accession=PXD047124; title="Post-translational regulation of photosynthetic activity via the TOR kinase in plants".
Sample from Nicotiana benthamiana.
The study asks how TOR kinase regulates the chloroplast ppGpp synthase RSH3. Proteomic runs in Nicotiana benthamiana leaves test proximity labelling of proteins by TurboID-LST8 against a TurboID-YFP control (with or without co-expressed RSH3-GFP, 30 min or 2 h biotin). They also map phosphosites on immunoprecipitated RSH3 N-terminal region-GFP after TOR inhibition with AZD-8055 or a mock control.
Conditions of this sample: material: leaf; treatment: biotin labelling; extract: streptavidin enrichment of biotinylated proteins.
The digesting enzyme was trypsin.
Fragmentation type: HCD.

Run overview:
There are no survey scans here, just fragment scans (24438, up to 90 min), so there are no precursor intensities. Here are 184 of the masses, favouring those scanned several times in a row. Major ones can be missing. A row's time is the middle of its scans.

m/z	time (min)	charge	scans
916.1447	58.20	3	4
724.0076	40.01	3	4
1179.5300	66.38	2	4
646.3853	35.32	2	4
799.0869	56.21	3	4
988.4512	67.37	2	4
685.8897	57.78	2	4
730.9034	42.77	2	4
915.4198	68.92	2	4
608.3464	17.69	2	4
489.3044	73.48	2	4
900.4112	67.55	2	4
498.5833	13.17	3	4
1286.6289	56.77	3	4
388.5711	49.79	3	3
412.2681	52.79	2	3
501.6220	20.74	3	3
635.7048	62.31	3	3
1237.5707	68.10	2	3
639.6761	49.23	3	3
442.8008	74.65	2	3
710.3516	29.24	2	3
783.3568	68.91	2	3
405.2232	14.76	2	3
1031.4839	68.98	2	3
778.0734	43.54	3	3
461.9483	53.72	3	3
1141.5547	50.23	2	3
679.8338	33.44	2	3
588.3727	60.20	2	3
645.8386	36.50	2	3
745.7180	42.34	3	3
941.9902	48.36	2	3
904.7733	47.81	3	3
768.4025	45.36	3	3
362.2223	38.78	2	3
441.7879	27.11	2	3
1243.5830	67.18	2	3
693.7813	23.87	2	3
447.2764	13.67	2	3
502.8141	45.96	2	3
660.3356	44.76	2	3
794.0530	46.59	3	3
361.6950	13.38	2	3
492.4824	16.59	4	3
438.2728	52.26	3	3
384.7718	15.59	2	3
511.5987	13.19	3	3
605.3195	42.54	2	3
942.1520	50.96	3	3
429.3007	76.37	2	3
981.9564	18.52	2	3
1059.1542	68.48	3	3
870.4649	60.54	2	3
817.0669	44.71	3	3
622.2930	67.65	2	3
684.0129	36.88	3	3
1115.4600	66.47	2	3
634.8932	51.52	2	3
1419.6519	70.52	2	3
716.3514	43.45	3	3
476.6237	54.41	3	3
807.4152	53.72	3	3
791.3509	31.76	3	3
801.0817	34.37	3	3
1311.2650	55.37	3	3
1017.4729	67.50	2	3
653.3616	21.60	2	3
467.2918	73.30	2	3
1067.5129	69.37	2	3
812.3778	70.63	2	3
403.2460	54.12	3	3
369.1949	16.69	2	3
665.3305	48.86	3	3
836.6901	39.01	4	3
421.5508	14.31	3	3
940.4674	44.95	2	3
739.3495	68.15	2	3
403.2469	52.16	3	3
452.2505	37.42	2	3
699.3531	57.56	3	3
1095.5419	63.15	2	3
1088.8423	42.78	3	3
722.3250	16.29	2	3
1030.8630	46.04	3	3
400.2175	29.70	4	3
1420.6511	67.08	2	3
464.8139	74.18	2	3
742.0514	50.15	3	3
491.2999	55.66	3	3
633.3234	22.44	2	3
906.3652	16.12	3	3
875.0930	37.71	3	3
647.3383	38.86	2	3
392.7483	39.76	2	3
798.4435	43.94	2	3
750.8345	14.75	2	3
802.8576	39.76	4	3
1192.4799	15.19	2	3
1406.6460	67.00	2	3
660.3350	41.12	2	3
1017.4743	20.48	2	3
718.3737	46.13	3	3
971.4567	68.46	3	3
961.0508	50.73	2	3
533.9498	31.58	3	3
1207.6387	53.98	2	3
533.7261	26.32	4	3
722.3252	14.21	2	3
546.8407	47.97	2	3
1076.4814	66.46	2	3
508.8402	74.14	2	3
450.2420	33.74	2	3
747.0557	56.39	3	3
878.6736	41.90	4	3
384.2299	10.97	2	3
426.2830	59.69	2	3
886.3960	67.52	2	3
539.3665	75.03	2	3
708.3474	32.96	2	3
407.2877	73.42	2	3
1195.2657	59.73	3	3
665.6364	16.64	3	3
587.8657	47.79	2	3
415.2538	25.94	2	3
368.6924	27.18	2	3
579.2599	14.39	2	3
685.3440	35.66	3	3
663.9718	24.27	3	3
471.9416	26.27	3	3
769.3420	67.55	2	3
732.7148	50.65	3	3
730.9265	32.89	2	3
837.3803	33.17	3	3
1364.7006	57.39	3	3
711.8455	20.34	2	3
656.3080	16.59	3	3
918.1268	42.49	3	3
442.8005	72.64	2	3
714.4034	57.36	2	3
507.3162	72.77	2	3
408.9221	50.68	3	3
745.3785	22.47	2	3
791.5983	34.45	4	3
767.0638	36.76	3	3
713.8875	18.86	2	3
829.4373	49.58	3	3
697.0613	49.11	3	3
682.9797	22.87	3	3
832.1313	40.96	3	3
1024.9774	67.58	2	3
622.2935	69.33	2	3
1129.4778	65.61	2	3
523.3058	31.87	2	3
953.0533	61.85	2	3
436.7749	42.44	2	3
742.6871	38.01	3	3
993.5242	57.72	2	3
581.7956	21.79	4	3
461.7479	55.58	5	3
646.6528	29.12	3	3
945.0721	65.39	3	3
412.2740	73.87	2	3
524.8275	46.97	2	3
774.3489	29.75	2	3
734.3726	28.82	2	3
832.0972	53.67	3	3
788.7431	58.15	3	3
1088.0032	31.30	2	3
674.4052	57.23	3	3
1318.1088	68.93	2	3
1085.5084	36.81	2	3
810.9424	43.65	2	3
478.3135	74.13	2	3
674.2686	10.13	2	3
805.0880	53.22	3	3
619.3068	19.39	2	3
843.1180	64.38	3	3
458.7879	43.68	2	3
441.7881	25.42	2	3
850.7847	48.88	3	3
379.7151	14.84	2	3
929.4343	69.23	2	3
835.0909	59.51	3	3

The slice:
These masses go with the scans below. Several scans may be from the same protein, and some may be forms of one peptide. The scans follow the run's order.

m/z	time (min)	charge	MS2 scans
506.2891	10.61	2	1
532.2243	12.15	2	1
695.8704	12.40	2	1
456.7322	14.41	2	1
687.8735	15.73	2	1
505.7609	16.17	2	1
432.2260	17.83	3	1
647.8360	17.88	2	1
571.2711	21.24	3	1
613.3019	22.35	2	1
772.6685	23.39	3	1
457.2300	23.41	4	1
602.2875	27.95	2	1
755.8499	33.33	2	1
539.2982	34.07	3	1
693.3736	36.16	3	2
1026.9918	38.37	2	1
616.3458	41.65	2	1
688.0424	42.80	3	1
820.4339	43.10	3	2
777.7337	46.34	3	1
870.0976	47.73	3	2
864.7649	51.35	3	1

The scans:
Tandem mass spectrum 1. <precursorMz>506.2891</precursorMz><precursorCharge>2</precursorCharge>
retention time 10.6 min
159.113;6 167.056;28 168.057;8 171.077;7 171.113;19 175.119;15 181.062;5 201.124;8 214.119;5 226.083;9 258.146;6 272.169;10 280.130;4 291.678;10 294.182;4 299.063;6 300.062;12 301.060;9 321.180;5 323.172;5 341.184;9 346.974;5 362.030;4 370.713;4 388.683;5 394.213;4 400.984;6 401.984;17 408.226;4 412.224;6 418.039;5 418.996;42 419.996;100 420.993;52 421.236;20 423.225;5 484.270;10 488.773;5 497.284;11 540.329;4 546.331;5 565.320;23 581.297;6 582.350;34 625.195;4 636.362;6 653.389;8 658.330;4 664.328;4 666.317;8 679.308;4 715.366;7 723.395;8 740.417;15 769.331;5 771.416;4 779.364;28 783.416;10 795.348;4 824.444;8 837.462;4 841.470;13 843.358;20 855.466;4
Annotated peaks: {"175.119": "y1 +R", "272.169": "y2 +P", "582.350": "y5 +PGR", "291.678": "y5^2", "653.389": "y6 +A", "841.470": "y8 +TS", "421.236": "y8^2", "171.113": "b2 +GL", "740.417": "b8", "370.713": "b8^2", "837.462": "b9 +P", "565.320": "y5-NH3", "636.362": "y6-NH3", "723.395": "y7-NH3", "824.444": "y8-NH3", "341.184": "b4-H2O", "412.224": "b5-H2O", "497.284": "precursor-H2O^2"}
Proposed sequence: GLTSAPGRPR (prob. 99%)

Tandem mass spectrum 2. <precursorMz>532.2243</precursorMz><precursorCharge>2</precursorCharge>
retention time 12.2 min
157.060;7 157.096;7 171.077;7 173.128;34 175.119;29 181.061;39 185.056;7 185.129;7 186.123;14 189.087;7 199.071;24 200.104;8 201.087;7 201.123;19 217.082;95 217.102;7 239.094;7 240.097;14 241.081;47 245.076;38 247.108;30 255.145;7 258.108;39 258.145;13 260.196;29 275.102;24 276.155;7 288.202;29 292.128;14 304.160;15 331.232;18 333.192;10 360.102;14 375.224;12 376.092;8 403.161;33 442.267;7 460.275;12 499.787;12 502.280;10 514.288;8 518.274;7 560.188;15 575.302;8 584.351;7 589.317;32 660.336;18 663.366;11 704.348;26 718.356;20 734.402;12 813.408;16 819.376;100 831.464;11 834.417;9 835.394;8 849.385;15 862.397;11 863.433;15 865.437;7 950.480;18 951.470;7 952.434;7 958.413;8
Annotated peaks: {"260.196": "y2 +LK", "331.232": "y3 +A", "460.275": "y4 +E", "589.317": "y5 +E", "704.348": "y6 +D", "819.376": "y7 +D", "245.076": "b2 +DE", "360.102": "b3 +D", "442.267": "y4-H2O", "217.082": "a2"}
Proposed sequence: DEDDEEALK (prob. 99%)

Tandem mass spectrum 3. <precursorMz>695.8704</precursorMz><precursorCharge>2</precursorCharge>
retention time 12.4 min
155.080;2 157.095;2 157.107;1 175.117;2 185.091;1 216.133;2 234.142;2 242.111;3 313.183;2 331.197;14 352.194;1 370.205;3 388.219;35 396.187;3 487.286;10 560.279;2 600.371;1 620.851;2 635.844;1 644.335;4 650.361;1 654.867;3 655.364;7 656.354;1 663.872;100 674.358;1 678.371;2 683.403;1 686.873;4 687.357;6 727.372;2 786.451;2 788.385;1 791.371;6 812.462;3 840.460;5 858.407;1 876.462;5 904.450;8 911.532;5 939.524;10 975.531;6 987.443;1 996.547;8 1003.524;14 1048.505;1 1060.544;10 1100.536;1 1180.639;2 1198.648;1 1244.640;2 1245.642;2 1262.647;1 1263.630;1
Annotated peaks: {"234.142": "y2 +SK", "331.197": "y3 +P", "388.219": "y4 +G", "487.286": "y5 +V", "600.371": "y6 +L", "644.335": "b6", "791.371": "b7 +M(+15.99)", "396.187": "b7^2", "904.450": "b8 +L", "1003.524": "b9 +V", "1060.544": "b10 +G", "1244.640": "b12 +PS", "216.133": "y2-H2O", "313.183": "y3-H2O", "370.205": "y4-H2O", "683.403": "y7-CH4SO", "727.372": "b7-CH4SO", "840.460": "b8-CH4SO", "939.524": "b9-CH4SO", "996.547": "b10-CH4SO", "876.462": "a8", "975.531": "a9", "663.872": "precursor-CH4SO^2", "687.357": "precursor-NH3^2", "155.080": "internal GP", "157.095": "internal VG", "185.091": "internal PS", "242.111": "internal GPS", "1245.642": "b12 isotope"}
Proposed sequence: RVTTGEM(+15.99)LVGPSK (prob. 50%); else RVTTGEM(+15.99)IVGPSK (prob. 50%)
The sequence fits with Ile and with Leu.

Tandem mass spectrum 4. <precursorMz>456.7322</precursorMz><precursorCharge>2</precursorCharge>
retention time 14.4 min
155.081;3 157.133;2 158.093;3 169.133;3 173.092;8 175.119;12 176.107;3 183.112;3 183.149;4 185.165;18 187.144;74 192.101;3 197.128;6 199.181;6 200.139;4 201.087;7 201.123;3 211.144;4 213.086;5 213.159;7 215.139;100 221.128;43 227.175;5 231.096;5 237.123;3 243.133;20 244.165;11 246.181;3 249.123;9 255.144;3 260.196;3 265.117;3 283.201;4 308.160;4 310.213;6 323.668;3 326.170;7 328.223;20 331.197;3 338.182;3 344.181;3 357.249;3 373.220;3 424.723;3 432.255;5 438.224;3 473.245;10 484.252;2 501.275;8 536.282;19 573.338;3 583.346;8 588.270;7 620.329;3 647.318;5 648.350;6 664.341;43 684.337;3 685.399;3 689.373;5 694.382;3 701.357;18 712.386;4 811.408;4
Annotated peaks: {"175.119": "y1 +R", "373.220": "y3 +TP", "501.275": "y4 +Q", "664.341": "y5 +Y", "811.408": "y6 +F", "249.123": "b2 +TF", "158.093": "y1-NH3", "255.144": "y2-NH3", "484.252": "y4-NH3", "647.318": "y5-NH3", "323.668": "y5-H2O^2", "221.128": "a2"}
Proposed sequence: TFYQTPR (prob. 85%)

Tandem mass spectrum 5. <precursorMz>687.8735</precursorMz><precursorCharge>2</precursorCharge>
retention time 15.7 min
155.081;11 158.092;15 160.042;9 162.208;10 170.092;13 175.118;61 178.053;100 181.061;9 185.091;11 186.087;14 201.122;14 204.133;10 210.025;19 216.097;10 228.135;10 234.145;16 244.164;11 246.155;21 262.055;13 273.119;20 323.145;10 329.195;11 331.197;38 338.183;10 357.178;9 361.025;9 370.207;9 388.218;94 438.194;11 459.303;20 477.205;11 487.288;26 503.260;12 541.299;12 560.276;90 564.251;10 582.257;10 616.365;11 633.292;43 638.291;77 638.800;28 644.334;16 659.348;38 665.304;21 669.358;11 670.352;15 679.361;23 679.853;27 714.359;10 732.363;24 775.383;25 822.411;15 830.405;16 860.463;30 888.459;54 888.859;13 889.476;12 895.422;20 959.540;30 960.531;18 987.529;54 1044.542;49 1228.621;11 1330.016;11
Annotated peaks: {"234.145": "y2 +SK", "331.197": "y3 +P", "388.218": "y4 +G", "487.288": "y5 +V", "860.463": "y8 +EML", "644.334": "b6", "775.383": "b7 +M", "888.459": "b8 +L", "987.529": "b9 +V", "1044.542": "b10 +G", "1228.621": "b12 +PS", "370.207": "y4-H2O", "959.540": "a9", "679.361": "precursor-NH3^2"}
Proposed sequence: RVTTGEMLVGPSK (prob. 50%); else RVTTGEMIVGPSK (prob. 50%)
The sequence fits with Ile and with Leu.

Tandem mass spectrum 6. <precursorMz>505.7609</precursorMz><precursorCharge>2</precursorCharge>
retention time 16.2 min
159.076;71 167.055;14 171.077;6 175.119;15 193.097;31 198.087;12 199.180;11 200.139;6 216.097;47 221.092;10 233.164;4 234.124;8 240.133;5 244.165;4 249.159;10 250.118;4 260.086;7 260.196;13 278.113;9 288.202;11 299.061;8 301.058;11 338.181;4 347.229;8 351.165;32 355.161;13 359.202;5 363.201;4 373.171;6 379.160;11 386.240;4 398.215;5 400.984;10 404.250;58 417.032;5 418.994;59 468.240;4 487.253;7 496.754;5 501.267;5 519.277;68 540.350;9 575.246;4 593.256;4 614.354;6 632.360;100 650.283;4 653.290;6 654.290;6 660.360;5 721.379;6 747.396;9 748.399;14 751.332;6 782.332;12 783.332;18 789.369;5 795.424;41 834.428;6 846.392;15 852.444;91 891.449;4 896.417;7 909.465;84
Annotated peaks: {"260.196": "y2 +IK", "347.229": "y3 +S", "404.250": "y4 +G", "519.277": "y5 +D", "632.360": "y6 +I", "795.424": "y7 +Y", "398.215": "y7^2", "852.444": "y8 +G", "909.465": "y9 +G", "159.076": "b2 +TG", "216.097": "b3 +G", "379.160": "b4 +Y", "751.332": "b8", "386.240": "y4-H2O", "501.267": "y5-H2O", "614.354": "y6-H2O", "834.428": "y8-H2O", "891.449": "y9-H2O", "198.087": "b3-H2O", "846.392": "b9-H2O", "351.165": "a4", "496.754": "precursor-H2O^2", "193.097": "internal GY-CO", "221.092": "internal GY", "260.086": "internal DGS", "278.113": "internal GGY", "373.171": "internal IDGS"}
Proposed sequence: TGGYIDGSIK (prob. 99%)

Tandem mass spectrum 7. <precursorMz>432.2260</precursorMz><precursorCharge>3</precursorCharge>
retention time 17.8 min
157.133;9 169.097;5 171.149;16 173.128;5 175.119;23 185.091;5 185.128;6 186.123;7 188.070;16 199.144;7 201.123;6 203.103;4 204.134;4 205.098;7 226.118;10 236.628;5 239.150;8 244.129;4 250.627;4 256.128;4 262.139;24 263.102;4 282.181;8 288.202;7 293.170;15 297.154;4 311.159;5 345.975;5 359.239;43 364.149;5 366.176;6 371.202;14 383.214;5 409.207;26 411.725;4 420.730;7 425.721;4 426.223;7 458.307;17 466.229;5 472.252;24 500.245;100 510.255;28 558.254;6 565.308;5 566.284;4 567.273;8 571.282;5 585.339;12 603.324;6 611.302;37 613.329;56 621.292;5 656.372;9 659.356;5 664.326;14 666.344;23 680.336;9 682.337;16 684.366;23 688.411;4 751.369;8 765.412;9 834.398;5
Annotated peaks: {"262.139": "y2 +DK", "409.207": "y3 +F", "510.255": "y4 +T", "611.302": "y5 +T", "682.337": "y6 +A", "371.202": "b3 +VRD", "500.245": "b4 +E", "250.627": "b4^2", "613.329": "b5 +L", "684.366": "b6 +A", "244.129": "y2-H2O", "664.326": "y6-H2O", "239.150": "b2-NH3", "472.252": "a4", "656.372": "a6", "426.223": "precursor-H2O^3", "157.133": "internal LA-CO", "185.091": "internal TT-H2O", "185.128": "internal LA", "203.103": "internal TT", "263.102": "internal FD", "364.149": "internal TFD"}
Proposed sequence: VRDELATTFDK (prob. 99%)
Probably mixed in: VVVTFDGK, charge 2, m/z 432.74; its peaks: b2 199.144, y2 204.134, y4 466.229, y5 567.273, y6 666.344, y7 765.412

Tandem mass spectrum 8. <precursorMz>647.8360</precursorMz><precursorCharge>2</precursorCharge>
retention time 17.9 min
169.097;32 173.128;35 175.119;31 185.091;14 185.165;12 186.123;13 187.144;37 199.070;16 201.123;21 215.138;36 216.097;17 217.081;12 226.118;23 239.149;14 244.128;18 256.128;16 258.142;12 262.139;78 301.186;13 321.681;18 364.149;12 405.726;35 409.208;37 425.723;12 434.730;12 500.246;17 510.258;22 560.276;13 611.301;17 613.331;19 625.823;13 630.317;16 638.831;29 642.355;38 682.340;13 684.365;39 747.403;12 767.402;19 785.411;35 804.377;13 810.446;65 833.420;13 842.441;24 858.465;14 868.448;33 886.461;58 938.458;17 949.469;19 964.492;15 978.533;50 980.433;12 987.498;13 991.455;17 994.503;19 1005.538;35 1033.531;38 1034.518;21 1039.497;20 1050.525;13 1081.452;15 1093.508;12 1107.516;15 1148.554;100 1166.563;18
The same neutral mass as scan 7, at another charge and at about the same time. Shared peaks include that scan's b4, b5, b6, y2, y3, y4, y5 and y6.
Annotated peaks: {"262.139": "y2 +DK", "409.208": "y3 +F", "510.258": "y4 +T", "611.301": "y5 +T", "682.340": "y6 +A", "1039.497": "y9 +DEL", "500.246": "b4", "613.331": "b5 +L", "684.365": "b6 +A", "785.411": "b7 +T", "886.461": "b8 +T", "1033.531": "b9 +F", "1148.554": "b10 +D", "244.128": "y2-H2O", "239.149": "b2-NH3", "767.402": "b7-H2O", "868.448": "b8-H2O", "434.730": "b8-H2O^2", "858.465": "a8", "1005.538": "a9", "638.831": "precursor-H2O^2", "364.149": "internal TFD"}
Proposed sequence: VRDELATTFDK (prob. 99%)

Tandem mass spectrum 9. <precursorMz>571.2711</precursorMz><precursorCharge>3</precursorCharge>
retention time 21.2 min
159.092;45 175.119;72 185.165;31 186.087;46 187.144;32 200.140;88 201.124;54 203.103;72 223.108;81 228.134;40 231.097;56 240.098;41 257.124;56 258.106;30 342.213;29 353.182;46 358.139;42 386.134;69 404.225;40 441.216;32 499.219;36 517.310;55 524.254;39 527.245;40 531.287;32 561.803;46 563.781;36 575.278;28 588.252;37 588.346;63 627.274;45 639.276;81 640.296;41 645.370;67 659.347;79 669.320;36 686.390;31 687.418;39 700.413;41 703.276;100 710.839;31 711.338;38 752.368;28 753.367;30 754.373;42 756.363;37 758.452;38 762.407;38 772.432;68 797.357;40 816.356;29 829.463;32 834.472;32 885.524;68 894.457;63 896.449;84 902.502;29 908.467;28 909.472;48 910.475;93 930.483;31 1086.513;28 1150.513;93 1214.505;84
Annotated peaks: {"441.216": "y3 +FM(+15.99)K", "588.252": "y4 +M(+15.99)", "703.276": "y5 +D", "816.356": "y6 +I", "1214.505": "y10", "257.124": "b3 +AAN", "896.449": "b9", "524.254": "y4-CH4SO", "639.276": "y5-CH4SO", "752.368": "y6-CH4SO", "1150.513": "y10-CH4SO", "240.098": "b3-NH3", "353.182": "b4-NH3"}
Proposed sequence: AANIKPDADIDM(+15.99)FM(+15.99)K (prob. 90%)

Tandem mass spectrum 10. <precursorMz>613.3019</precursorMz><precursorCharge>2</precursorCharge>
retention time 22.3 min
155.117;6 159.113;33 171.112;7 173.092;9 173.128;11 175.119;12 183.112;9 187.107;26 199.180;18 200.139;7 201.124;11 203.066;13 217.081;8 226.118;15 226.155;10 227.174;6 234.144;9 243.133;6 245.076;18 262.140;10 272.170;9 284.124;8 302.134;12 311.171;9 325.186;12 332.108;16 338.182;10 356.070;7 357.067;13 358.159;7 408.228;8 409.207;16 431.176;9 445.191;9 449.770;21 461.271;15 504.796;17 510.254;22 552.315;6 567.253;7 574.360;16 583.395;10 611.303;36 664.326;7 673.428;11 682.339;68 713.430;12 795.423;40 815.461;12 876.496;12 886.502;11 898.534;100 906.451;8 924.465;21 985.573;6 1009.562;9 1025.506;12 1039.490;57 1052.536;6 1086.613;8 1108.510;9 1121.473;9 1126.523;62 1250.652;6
Annotated peaks: {"262.140": "y2 +DK", "409.207": "y3 +F", "510.254": "y4 +T", "611.303": "y5 +T", "682.339": "y6 +A", "795.423": "y7 +L", "924.465": "y8 +E", "1039.490": "y9 +D", "1126.523": "y10 +S", "187.107": "b2 +VS", "302.134": "b3 +D", "431.176": "b4 +E", "664.326": "y6-H2O", "906.451": "y8-H2O", "1108.510": "y10-H2O", "284.124": "b3-H2O", "159.113": "a2", "173.092": "internal AT", "203.066": "internal SD", "217.081": "internal DE-CO", "243.133": "internal EL", "245.076": "internal DE", "332.108": "internal SDE", "358.159": "internal DEL", "445.191": "internal SDEL"}
Proposed sequence: VSDELATTFDK (prob. 99%)

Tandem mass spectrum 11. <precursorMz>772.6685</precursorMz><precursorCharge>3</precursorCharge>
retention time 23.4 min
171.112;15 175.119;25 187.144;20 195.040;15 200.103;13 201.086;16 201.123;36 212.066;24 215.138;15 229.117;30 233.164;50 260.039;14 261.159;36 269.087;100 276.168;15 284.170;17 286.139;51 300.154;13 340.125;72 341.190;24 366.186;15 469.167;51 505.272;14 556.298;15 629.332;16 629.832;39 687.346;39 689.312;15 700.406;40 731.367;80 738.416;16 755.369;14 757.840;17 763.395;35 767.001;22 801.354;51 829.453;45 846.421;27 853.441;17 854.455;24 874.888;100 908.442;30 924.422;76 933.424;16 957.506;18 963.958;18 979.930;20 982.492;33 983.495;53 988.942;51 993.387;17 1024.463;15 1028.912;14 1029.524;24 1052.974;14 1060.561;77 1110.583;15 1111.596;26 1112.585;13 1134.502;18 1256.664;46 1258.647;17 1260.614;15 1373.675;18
Annotated peaks: {"689.312": "y12^2", "757.840": "y13^2 +H", "801.354": "y14^2 +S", "874.888": "y15^2 +F", "924.422": "y16^2 +V", "988.942": "y17^2 +E", "1024.463": "y18^2 +A", "1052.974": "y19^2 +G", "212.066": "b2 +N(-17.03)N", "269.087": "b3 +G", "340.125": "b4 +A", "469.167": "b5 +E", "993.387": "b18^2", "1028.912": "b19^2 +A", "979.930": "y17-H2O^2", "195.040": "b2-NH3", "767.001": "precursor-NH3^3", "300.154": "internal AEV"}
Proposed sequence: N(-17.03)NGAEVFSHSARDEDDEEALK (prob. 35%); else NN(-17.03)GAEVFSHSARDEDDEEALK (prob. 35%)
The site of the modification is ambiguous.

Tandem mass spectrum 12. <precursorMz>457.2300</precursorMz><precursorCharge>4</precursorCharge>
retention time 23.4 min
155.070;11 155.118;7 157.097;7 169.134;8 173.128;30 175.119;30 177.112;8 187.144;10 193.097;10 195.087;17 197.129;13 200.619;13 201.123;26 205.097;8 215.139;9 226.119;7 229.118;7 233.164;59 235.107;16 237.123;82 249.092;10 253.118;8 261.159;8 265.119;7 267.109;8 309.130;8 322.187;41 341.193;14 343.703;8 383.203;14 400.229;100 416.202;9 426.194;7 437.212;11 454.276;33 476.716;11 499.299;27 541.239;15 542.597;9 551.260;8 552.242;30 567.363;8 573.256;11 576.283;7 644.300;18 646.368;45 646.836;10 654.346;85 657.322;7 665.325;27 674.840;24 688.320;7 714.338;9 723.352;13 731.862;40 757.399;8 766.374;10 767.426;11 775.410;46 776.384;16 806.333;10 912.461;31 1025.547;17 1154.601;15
Annotated peaks: {"175.119": "y1 +R", "400.229": "y3 +PQ", "200.619": "y3^2", "499.299": "y4 +V", "646.368": "y5 +F", "775.410": "y6 +E", "912.461": "y7 +H", "1025.547": "y8 +L", "1154.601": "y9 +E", "674.840": "y11^2 +GH", "731.862": "y12^2 +N", "542.597": "y13^3 +Y", "576.283": "y14^3 +T", "201.123": "b2 +VT", "551.260": "b14^3", "383.203": "y3-NH3", "757.399": "y6-H2O", "723.352": "y12-NH3^2", "173.128": "a2", "169.134": "internal VP-CO", "195.087": "internal GH", "197.129": "internal VP", "226.119": "internal PQ", "237.123": "internal TY-CO", "265.119": "internal TY", "267.109": "internal HE", "309.130": "internal NGH", "437.212": "internal GHEL"}
Proposed sequence: VTYNGHELHEFVPQR (prob. 99%)

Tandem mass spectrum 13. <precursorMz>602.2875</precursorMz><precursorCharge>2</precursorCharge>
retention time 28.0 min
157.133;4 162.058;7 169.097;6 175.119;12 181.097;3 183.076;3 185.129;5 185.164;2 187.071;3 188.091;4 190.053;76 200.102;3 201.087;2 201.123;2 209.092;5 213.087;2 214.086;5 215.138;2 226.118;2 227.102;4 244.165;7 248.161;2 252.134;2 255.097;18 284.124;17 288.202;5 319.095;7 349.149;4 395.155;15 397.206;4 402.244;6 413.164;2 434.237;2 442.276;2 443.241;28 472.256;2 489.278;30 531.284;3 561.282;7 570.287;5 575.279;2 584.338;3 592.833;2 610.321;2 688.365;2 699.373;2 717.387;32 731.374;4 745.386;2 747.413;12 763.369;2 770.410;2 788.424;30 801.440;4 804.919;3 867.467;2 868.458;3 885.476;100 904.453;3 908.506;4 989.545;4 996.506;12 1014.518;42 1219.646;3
Annotated peaks: {"175.119": "y1 +R", "288.202": "y2 +L", "402.244": "y3 +N", "489.278": "y4 +S", "717.387": "y6 +DL", "788.424": "y7 +A", "885.476": "y8 +P", "443.241": "y8^2", "1014.518": "y9 +E", "190.053": "b1 +(+42.01)-M(+15.99)", "319.095": "b2 +E", "699.373": "y6-H2O", "770.410": "y7-H2O", "867.467": "y8-H2O", "868.458": "y8-NH3", "434.237": "y8-H2O^2", "996.506": "y9-H2O", "255.097": "b2-CH4SO", "162.058": "a1", "570.287": "precursor-CH4SO^2", "169.097": "internal PA", "187.071": "internal AD", "201.123": "internal LS", "209.092": "internal EP-H2O", "227.102": "internal EP", "284.124": "internal PAD", "397.206": "internal PADL", "413.164": "internal EPAD"}
Proposed sequence: (+42.01)-M(+15.99)EPADLSNLR (prob. 99%)

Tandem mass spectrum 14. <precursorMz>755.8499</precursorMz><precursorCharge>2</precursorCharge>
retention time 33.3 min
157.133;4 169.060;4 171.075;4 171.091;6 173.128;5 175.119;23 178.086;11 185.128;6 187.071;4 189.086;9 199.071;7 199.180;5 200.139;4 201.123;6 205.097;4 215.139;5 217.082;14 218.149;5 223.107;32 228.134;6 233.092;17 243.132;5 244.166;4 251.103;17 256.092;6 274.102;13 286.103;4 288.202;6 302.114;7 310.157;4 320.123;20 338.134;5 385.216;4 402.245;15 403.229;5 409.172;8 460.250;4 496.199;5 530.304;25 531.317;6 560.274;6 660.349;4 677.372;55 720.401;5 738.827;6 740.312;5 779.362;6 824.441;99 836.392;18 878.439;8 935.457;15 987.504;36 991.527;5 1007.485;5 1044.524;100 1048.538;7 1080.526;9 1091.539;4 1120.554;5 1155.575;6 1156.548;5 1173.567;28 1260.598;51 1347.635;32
Annotated peaks: {"175.119": "y1 +R", "288.202": "y2 +I", "402.245": "y3 +N", "530.304": "y4 +Q", "677.372": "y5 +F", "824.441": "y6 +F", "987.504": "y7 +Y", "1044.524": "y8 +G", "1173.567": "y9 +E", "1260.598": "y10 +S", "1347.635": "y11 +S", "251.103": "b2 +YS", "338.134": "b3 +S", "385.216": "y3-NH3", "660.349": "y5-NH3", "1156.548": "y9-NH3", "233.092": "b2-H2O", "320.123": "b3-H2O", "223.107": "a2", "169.060": "internal EG-H2O", "187.071": "internal EG", "189.086": "internal SE-CO", "199.071": "internal SE-H2O", "200.139": "internal NI-CO", "217.082": "internal SE", "228.134": "internal NI", "256.092": "internal SEG-H2O", "274.102": "internal SEG"}
Proposed sequence: YSSEGYFFQNIR (prob. 99%)

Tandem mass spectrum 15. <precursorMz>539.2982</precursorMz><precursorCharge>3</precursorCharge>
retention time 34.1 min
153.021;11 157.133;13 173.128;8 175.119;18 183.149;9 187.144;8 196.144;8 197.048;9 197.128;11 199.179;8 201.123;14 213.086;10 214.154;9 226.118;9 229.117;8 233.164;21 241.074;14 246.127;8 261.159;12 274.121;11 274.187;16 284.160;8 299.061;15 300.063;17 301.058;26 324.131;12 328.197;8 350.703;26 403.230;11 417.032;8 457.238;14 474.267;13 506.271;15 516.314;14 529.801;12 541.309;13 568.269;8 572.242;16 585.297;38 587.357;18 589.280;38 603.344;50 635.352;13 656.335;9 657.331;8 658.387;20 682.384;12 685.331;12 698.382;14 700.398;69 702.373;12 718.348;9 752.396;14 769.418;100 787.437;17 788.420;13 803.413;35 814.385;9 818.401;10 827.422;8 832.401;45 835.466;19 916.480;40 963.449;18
Annotated peaks: {"175.119": "y1 +R", "274.187": "y2 +V", "403.230": "y3 +E", "516.314": "y4 +I", "603.344": "y5 +S", "700.398": "y6 +P", "350.703": "y6^2", "229.117": "b2 +ID", "541.309": "b5 +RVG", "769.418": "b7 +ID", "916.480": "b8 +F", "682.384": "y6-H2O", "752.396": "b7-NH3", "201.123": "a2"}
Proposed sequence: IDRVGIDFPSIEVR (prob. 99%)
Probably mixed in: NKLNDLEEALQQAK, charge 3, m/z 538.62; its peaks: y4 474.267, b5 585.297, y6 658.387, b6 698.382, b7 827.422

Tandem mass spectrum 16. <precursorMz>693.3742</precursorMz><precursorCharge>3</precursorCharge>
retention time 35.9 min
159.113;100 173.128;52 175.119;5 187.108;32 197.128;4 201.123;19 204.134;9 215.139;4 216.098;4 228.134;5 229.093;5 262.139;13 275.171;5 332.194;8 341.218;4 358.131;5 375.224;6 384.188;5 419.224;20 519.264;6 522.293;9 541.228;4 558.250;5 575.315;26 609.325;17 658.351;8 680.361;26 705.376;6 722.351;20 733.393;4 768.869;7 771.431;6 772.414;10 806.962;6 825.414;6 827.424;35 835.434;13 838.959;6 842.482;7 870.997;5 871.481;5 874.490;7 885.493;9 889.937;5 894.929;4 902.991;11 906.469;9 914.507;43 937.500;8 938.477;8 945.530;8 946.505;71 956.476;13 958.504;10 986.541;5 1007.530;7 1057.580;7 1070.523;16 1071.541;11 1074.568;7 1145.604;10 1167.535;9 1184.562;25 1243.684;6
Annotated peaks: {"204.134": "y2 +GK", "275.171": "y3 +A", "332.194": "y4 +G", "419.224": "y5 +S", "575.315": "y7 +GV", "722.351": "y8 +M(+15.99)", "835.434": "y9 +L", "906.469": "y10 +A", "1007.530": "y11 +T", "838.959": "y17^2", "874.490": "y18^2 +A", "902.991": "y19^2 +G", "946.505": "y20^2 +S", "187.108": "b2 +SV", "705.376": "b7", "958.504": "b10 +PGV", "1243.684": "b13 +LTA", "658.351": "y8-CH4SO", "771.431": "y9-CH4SO", "806.962": "y17-CH4SO^2", "842.482": "y18-CH4SO^2", "870.997": "y19-CH4SO^2", "914.507": "y20-CH4SO^2", "937.500": "y20-H2O^2", "384.188": "b5-H2O", "159.113": "a2", "197.128": "internal LT-H2O", "215.139": "internal LT", "216.098": "internal SGA"}
Proposed sequence: SVSGAFRPGVLTALM(+15.99)GVSGAGK (prob. 99%)

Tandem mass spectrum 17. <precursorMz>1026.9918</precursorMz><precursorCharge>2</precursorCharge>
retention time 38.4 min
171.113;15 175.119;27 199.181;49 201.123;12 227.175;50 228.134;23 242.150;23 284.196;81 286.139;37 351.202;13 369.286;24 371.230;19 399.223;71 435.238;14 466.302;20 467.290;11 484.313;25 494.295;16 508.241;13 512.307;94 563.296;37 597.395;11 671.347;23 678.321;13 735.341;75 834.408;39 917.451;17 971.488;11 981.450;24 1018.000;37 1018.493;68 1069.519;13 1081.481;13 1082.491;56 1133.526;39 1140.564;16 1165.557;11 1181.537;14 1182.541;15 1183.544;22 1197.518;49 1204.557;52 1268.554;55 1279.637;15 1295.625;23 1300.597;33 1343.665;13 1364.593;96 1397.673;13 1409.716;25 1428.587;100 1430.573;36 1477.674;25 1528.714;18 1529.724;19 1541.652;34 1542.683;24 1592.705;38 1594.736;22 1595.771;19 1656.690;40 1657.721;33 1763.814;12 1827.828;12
Annotated peaks: {"175.119": "y1 +R", "435.238": "y3 +M(+15.99)I", "563.296": "y4 +Q", "678.321": "y5 +D", "735.341": "y6 +G", "834.408": "y7 +V", "981.450": "y8 +M(+15.99)", "1082.491": "y9 +T", "1197.518": "y10 +D", "1268.554": "y11 +A", "1428.587": "y12 +C(+57.02)", "1541.652": "y13 +I", "1656.690": "y14 +D", "227.175": "b2 +IL", "284.196": "b3 +G", "512.307": "b5 +LD", "971.488": "b9", "671.347": "y6-CH4SO", "917.451": "y8-CH4SO", "1018.493": "y9-CH4SO", "1133.526": "y10-CH4SO", "1204.557": "y11-CH4SO", "1364.593": "y12-CH4SO", "1477.674": "y13-CH4SO", "1592.705": "y14-CH4SO", "494.295": "b5-H2O", "199.181": "a2", "484.313": "a5", "171.113": "internal LG", "286.139": "internal GLD", "399.223": "internal LGLD"}
Proposed sequence: ILGLDIC(+57.02)ADTM(+15.99)VGDQM(+15.99)IR (prob. 99%)

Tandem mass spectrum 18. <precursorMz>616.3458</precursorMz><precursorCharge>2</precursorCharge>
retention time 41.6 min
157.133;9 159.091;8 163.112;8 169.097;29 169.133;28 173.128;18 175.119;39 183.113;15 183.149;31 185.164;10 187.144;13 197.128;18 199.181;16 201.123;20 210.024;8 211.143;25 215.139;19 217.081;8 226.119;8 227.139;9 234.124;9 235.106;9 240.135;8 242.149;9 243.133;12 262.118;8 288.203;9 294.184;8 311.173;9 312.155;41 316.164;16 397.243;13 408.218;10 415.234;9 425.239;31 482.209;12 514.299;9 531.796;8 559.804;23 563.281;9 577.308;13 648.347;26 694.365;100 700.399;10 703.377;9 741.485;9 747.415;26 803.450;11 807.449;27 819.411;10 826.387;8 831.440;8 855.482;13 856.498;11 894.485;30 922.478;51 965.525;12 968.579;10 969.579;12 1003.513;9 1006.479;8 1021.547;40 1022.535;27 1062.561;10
Annotated peaks: {"175.119": "y1 +R", "694.365": "y6", "807.449": "y7 +L", "922.478": "y8 +D", "1021.547": "y9 +V", "559.804": "y10^2 +P", "211.143": "b2 +LP", "425.239": "b4 +VD", "183.149": "a2", "397.243": "a4", "312.155": "internal PVD", "415.234": "internal LPGF"}
Proposed sequence: LPVDLPGFAFR (prob. 99%)

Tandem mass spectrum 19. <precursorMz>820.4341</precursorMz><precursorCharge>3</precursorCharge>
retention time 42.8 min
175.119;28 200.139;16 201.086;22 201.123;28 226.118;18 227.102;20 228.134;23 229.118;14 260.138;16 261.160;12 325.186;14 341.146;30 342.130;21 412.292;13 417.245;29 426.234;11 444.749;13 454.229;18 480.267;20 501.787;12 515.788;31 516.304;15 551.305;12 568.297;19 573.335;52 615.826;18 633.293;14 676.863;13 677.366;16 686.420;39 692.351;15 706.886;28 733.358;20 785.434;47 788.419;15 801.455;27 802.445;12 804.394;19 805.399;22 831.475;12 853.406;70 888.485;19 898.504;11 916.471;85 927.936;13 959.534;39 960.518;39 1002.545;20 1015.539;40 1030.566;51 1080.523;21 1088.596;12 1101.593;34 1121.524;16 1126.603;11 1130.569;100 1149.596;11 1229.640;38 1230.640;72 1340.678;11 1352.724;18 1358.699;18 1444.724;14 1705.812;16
Annotated peaks: {"175.119": "y1 +R", "417.245": "y3 +LE", "573.335": "y5 +GV", "686.420": "y6 +L", "801.455": "y7 +D", "916.471": "y8 +D", "1015.539": "y9 +V", "1130.569": "y10 +D", "1229.640": "y11 +V", "412.292": "b4", "831.475": "b8", "888.485": "b9 +G", "444.749": "b9^2", "959.534": "b10 +A", "480.267": "b10^2", "1030.566": "b11 +A", "515.788": "b11^2", "1101.593": "b12 +A", "551.305": "b12^2", "1230.640": "b13 +E", "615.826": "b13^2", "1444.724": "b15 +VD", "1340.678": "y12-H2O", "201.086": "internal AE", "201.123": "internal EV-CO", "229.118": "internal EV", "261.160": "internal LF"}
Proposed sequence: KGILFGSQGAAAEVDVDDLGVLER (prob. 99%)

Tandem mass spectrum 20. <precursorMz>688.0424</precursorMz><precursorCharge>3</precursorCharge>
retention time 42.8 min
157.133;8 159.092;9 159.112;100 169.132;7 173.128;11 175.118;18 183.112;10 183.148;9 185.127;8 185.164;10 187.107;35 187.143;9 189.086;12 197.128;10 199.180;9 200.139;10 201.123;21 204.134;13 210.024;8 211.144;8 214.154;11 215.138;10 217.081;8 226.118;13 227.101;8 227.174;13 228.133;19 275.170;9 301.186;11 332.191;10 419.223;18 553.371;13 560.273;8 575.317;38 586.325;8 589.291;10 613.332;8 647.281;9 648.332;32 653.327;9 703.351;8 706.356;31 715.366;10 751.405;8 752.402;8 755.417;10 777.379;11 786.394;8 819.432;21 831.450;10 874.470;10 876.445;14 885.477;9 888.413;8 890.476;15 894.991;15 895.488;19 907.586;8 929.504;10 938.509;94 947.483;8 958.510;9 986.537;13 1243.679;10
Against scan 16, the neutral mass is about 16.00 Da lighter. Shared peaks include scan 16's b2, b10, b13, y2, y3, y4, y5 and y7. Moved by the same mass, divided by the ion's charge: that scan's y8 to 706.356, y9 to 819.432, y10 to 890.476, y19^2 to 894.991, y20^2 to 938.509.
Annotated peaks: {"204.134": "y2 +GK", "275.170": "y3 +A", "332.191": "y4 +G", "419.223": "y5 +S", "575.317": "y7 +GV", "706.356": "y8 +M", "819.432": "y9 +L", "890.476": "y10 +A", "894.991": "y19^2", "938.509": "y20^2 +S", "187.107": "b2 +SV", "958.510": "b10", "1243.679": "b13 +LTA", "929.504": "y20-H2O^2", "613.332": "b13-H2O^2", "885.477": "b19-H2O^2", "159.112": "a2", "157.133": "internal AL-CO", "185.127": "internal AL", "187.143": "internal LT-CO", "197.128": "internal LT-H2O", "215.138": "internal LT", "895.488": "y19^2 isotope"}
Proposed sequence: SVSGAFRPGVLTALMGVSGAGK (prob. 99%)

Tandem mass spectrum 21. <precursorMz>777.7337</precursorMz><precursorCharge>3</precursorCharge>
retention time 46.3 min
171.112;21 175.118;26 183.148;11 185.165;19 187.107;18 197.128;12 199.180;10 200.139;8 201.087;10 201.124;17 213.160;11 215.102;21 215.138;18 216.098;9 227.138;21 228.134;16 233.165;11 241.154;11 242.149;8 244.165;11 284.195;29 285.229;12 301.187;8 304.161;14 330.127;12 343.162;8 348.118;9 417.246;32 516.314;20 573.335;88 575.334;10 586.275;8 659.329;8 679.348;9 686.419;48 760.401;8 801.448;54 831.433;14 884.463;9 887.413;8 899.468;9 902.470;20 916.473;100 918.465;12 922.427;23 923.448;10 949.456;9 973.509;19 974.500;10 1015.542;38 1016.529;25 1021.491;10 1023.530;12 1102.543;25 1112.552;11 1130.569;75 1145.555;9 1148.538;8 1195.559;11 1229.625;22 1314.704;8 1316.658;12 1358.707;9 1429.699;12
Relative to scan 19, the neutral mass is about 128.10 Da lighter. Shared peaks include scan 19's y3, y5, y6, y7, y8, y9, y10 and y11. Shifted by that mass: scan 19's b4 to 284.195 (b3 here), b9 to 760.401 (b8 here), b10 to 831.433 (b9 here), b11 to 902.470 (b10 here), b12 to 973.509 (b11 here).
Annotated peaks: {"175.118": "y1 +R", "304.161": "y2 +E", "417.246": "y3 +L", "516.314": "y4 +V", "573.335": "y5 +G", "686.419": "y6 +L", "801.448": "y7 +D", "916.473": "y8 +D", "1015.542": "y9 +V", "1130.569": "y10 +D", "1229.625": "y11 +V", "1429.699": "y13 +AE", "171.112": "b2 +GI", "284.195": "b3 +L", "760.401": "b8", "831.433": "b9 +A", "902.470": "b10 +A", "973.509": "b11 +A", "1102.543": "b12 +E", "1316.658": "b14 +VD", "1112.552": "y10-H2O", "884.463": "b10-H2O", "185.165": "internal VL-CO", "187.107": "internal VD-CO", "201.087": "internal AE", "213.160": "internal VL", "215.102": "internal VD", "216.098": "internal SQ", "330.127": "internal DVD", "343.162": "internal AAAE"}
Proposed sequence: GILFGSQGAAAEVDVDDLGVLER (prob. 99%)

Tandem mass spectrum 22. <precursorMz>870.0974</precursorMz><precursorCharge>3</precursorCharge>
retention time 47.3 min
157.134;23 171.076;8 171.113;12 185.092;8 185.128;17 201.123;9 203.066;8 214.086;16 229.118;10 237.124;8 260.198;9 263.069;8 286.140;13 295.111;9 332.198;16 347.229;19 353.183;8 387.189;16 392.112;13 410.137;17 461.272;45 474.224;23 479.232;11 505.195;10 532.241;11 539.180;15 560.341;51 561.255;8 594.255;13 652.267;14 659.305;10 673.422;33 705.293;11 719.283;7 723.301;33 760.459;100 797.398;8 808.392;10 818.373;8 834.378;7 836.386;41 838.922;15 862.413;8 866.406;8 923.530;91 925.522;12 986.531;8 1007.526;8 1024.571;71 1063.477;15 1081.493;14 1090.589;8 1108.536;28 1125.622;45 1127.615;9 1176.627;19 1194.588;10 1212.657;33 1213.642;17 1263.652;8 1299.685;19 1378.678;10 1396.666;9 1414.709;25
Annotated peaks: {"260.198": "y2 +LK", "347.229": "y3 +S", "461.272": "y4 +N", "560.341": "y5 +V", "673.422": "y6 +I", "760.459": "y7 +S", "923.530": "y8 +Y", "1024.571": "y9 +T", "1125.622": "y10 +T", "1212.657": "y11 +S", "1299.685": "y12 +S", "1414.709": "y13 +D", "185.128": "b2 +AL", "332.198": "b3 +F", "479.232": "b4 +M(+15.99)", "594.255": "b5 +D", "723.301": "b6 +E", "836.386": "b7 +I", "1081.493": "b10 +STG", "1194.588": "b11 +L", "659.305": "b6-CH4SO", "705.293": "b6-H2O", "818.373": "b7-H2O", "1063.477": "b10-H2O", "157.134": "a2", "808.392": "a7", "171.113": "internal GL", "201.123": "internal IS", "203.066": "internal DS", "229.118": "internal LD", "263.069": "internal M(+15.99)D", "286.140": "internal GLD", "295.111": "internal FM(+15.99)", "387.189": "internal TGLD", "392.112": "internal M(+15.99)DE", "410.137": "internal FM(+15.99)D", "505.195": "internal M(+15.99)DEI", "539.180": "internal FM(+15.99)DE"}
Proposed sequence: ALFM(+15.99)DEISTGLDSSTTYSIVNSLK (prob. 99%)

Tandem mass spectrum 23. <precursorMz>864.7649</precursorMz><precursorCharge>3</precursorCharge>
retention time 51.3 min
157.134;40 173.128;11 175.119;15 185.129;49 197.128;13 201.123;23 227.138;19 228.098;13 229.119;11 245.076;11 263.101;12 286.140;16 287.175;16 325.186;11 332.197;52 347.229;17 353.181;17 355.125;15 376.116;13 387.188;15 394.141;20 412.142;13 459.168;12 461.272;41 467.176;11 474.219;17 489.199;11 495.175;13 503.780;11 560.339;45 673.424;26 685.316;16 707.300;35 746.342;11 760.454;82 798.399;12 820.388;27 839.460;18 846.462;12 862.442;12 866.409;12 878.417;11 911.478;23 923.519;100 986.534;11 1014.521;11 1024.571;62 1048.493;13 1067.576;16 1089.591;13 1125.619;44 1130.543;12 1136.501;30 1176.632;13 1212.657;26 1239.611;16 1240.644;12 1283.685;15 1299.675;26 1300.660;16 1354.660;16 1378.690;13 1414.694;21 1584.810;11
Against scan 22, the neutral mass is about 16.00 Da lighter. Shared peaks include scan 22's y6, y7, y8, y9, y10, y11, y12 and y13. Moved by the same mass: that scan's b6 to 707.300, b7 to 820.388.
Annotated peaks: {"347.229": "y3 +SLK", "461.272": "y4 +N", "560.339": "y5 +V", "673.424": "y6 +I", "760.454": "y7 +S", "923.519": "y8 +Y", "1024.571": "y9 +T", "1125.619": "y10 +T", "1212.657": "y11 +S", "1299.675": "y12 +S", "1414.694": "y13 +D", "1584.810": "y15 +GL", "185.129": "b2 +AL", "332.197": "b3 +F", "707.300": "b6 +MDE", "820.388": "b7 +I", "503.780": "y9-H2O^2", "157.134": "a2", "173.128": "internal IS-CO", "201.123": "internal IS", "229.119": "internal LD", "245.076": "internal DE", "286.140": "internal GLD", "376.116": "internal MDE", "387.188": "internal TGLD", "394.141": "internal FMD", "489.199": "internal MDEI"}
Proposed sequence: ALFMDEISTGLDSSTTYSIVNSLK (prob. 99%)

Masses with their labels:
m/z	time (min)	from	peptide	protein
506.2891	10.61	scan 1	GLTSAPGRPR	peptidylprolyl isomerase (A0A1U7XNJ1)
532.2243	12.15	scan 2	DEDDEEALK	NbPDR2a
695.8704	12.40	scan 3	RVTTGEM(+15.99)LVGPSK (I or L uncertain)	NbPDR2a
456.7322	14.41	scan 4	TFYQTPR	Probable glycosyltransferase At5g03795 (A0A1U7VJN5)
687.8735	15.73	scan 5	RVTTGEMLVGPSK (I or L uncertain)	NbPDR2a
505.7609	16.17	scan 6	TGGYIDGSIK	NbPDR2a
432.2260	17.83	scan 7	VRDELATTFDK	NbPDR2a
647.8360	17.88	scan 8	VRDELATTFDK	NbPDR2a
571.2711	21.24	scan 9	AANIKPDADIDM(+15.99)FM(+15.99)K	NbPDR2a
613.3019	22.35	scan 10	VSDELATTFDK	a variant or close relative of NbPDR2a
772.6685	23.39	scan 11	N(-17.03)NGAEVFSHSARDEDDEEALK (only a guess)	NbPDR2a, if the peptide is right
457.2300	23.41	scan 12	VTYNGHELHEFVPQR	NbPDR2a
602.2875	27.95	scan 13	(+42.01)-M(+15.99)EPADLSNLR	NbPDR2a
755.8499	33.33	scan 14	YSSEGYFFQNIR	Probable glycosyltransferase At5g03795 (A0A1U7VJN5)
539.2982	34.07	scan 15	IDRVGIDFPSIEVR	NbPDR2a
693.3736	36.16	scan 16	SVSGAFRPGVLTALM(+15.99)GVSGAGK	NbPDR2a
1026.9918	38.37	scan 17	ILGLDIC(+57.02)ADTM(+15.99)VGDQM(+15.99)IR	NbPDR2a
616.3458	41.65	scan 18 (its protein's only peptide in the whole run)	LPVDLPGFAFR	sterol 22-desaturase (A0A1U7X355) (rests on one peptide)
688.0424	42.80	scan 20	SVSGAFRPGVLTALMGVSGAGK	NbPDR2a
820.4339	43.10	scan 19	KGILFGSQGAAAEVDVDDLGVLER	NbPDR2a
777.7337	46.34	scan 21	GILFGSQGAAAEVDVDDLGVLER	NbPDR2a
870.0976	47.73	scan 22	ALFM(+15.99)DEISTGLDSSTTYSIVNSLK	NbPDR2a
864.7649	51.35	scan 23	ALFMDEISTGLDSSTTYSIVNSLK	NbPDR2a

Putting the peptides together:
- Scans 2, 3, 5, 6, 7, 8, 9, 10, 12, 13, 15, 16, 17, 19, 20, 21, 22 and 23: 14 peptides of PDR-type ACB transporter (NbPDR2a, A0A0H5AWB5, Nicotiana benthamiana) or of its close relatives. Scan 11 may belong here too.
- Scans 4 and 14: 2 peptides of Probable glycosyltransferase At5g03795 (LOC104219311, A0A1U7VJN5, Nicotiana sylvestris). These scans cover residues 97-103 and 109-120 of its 406 residues.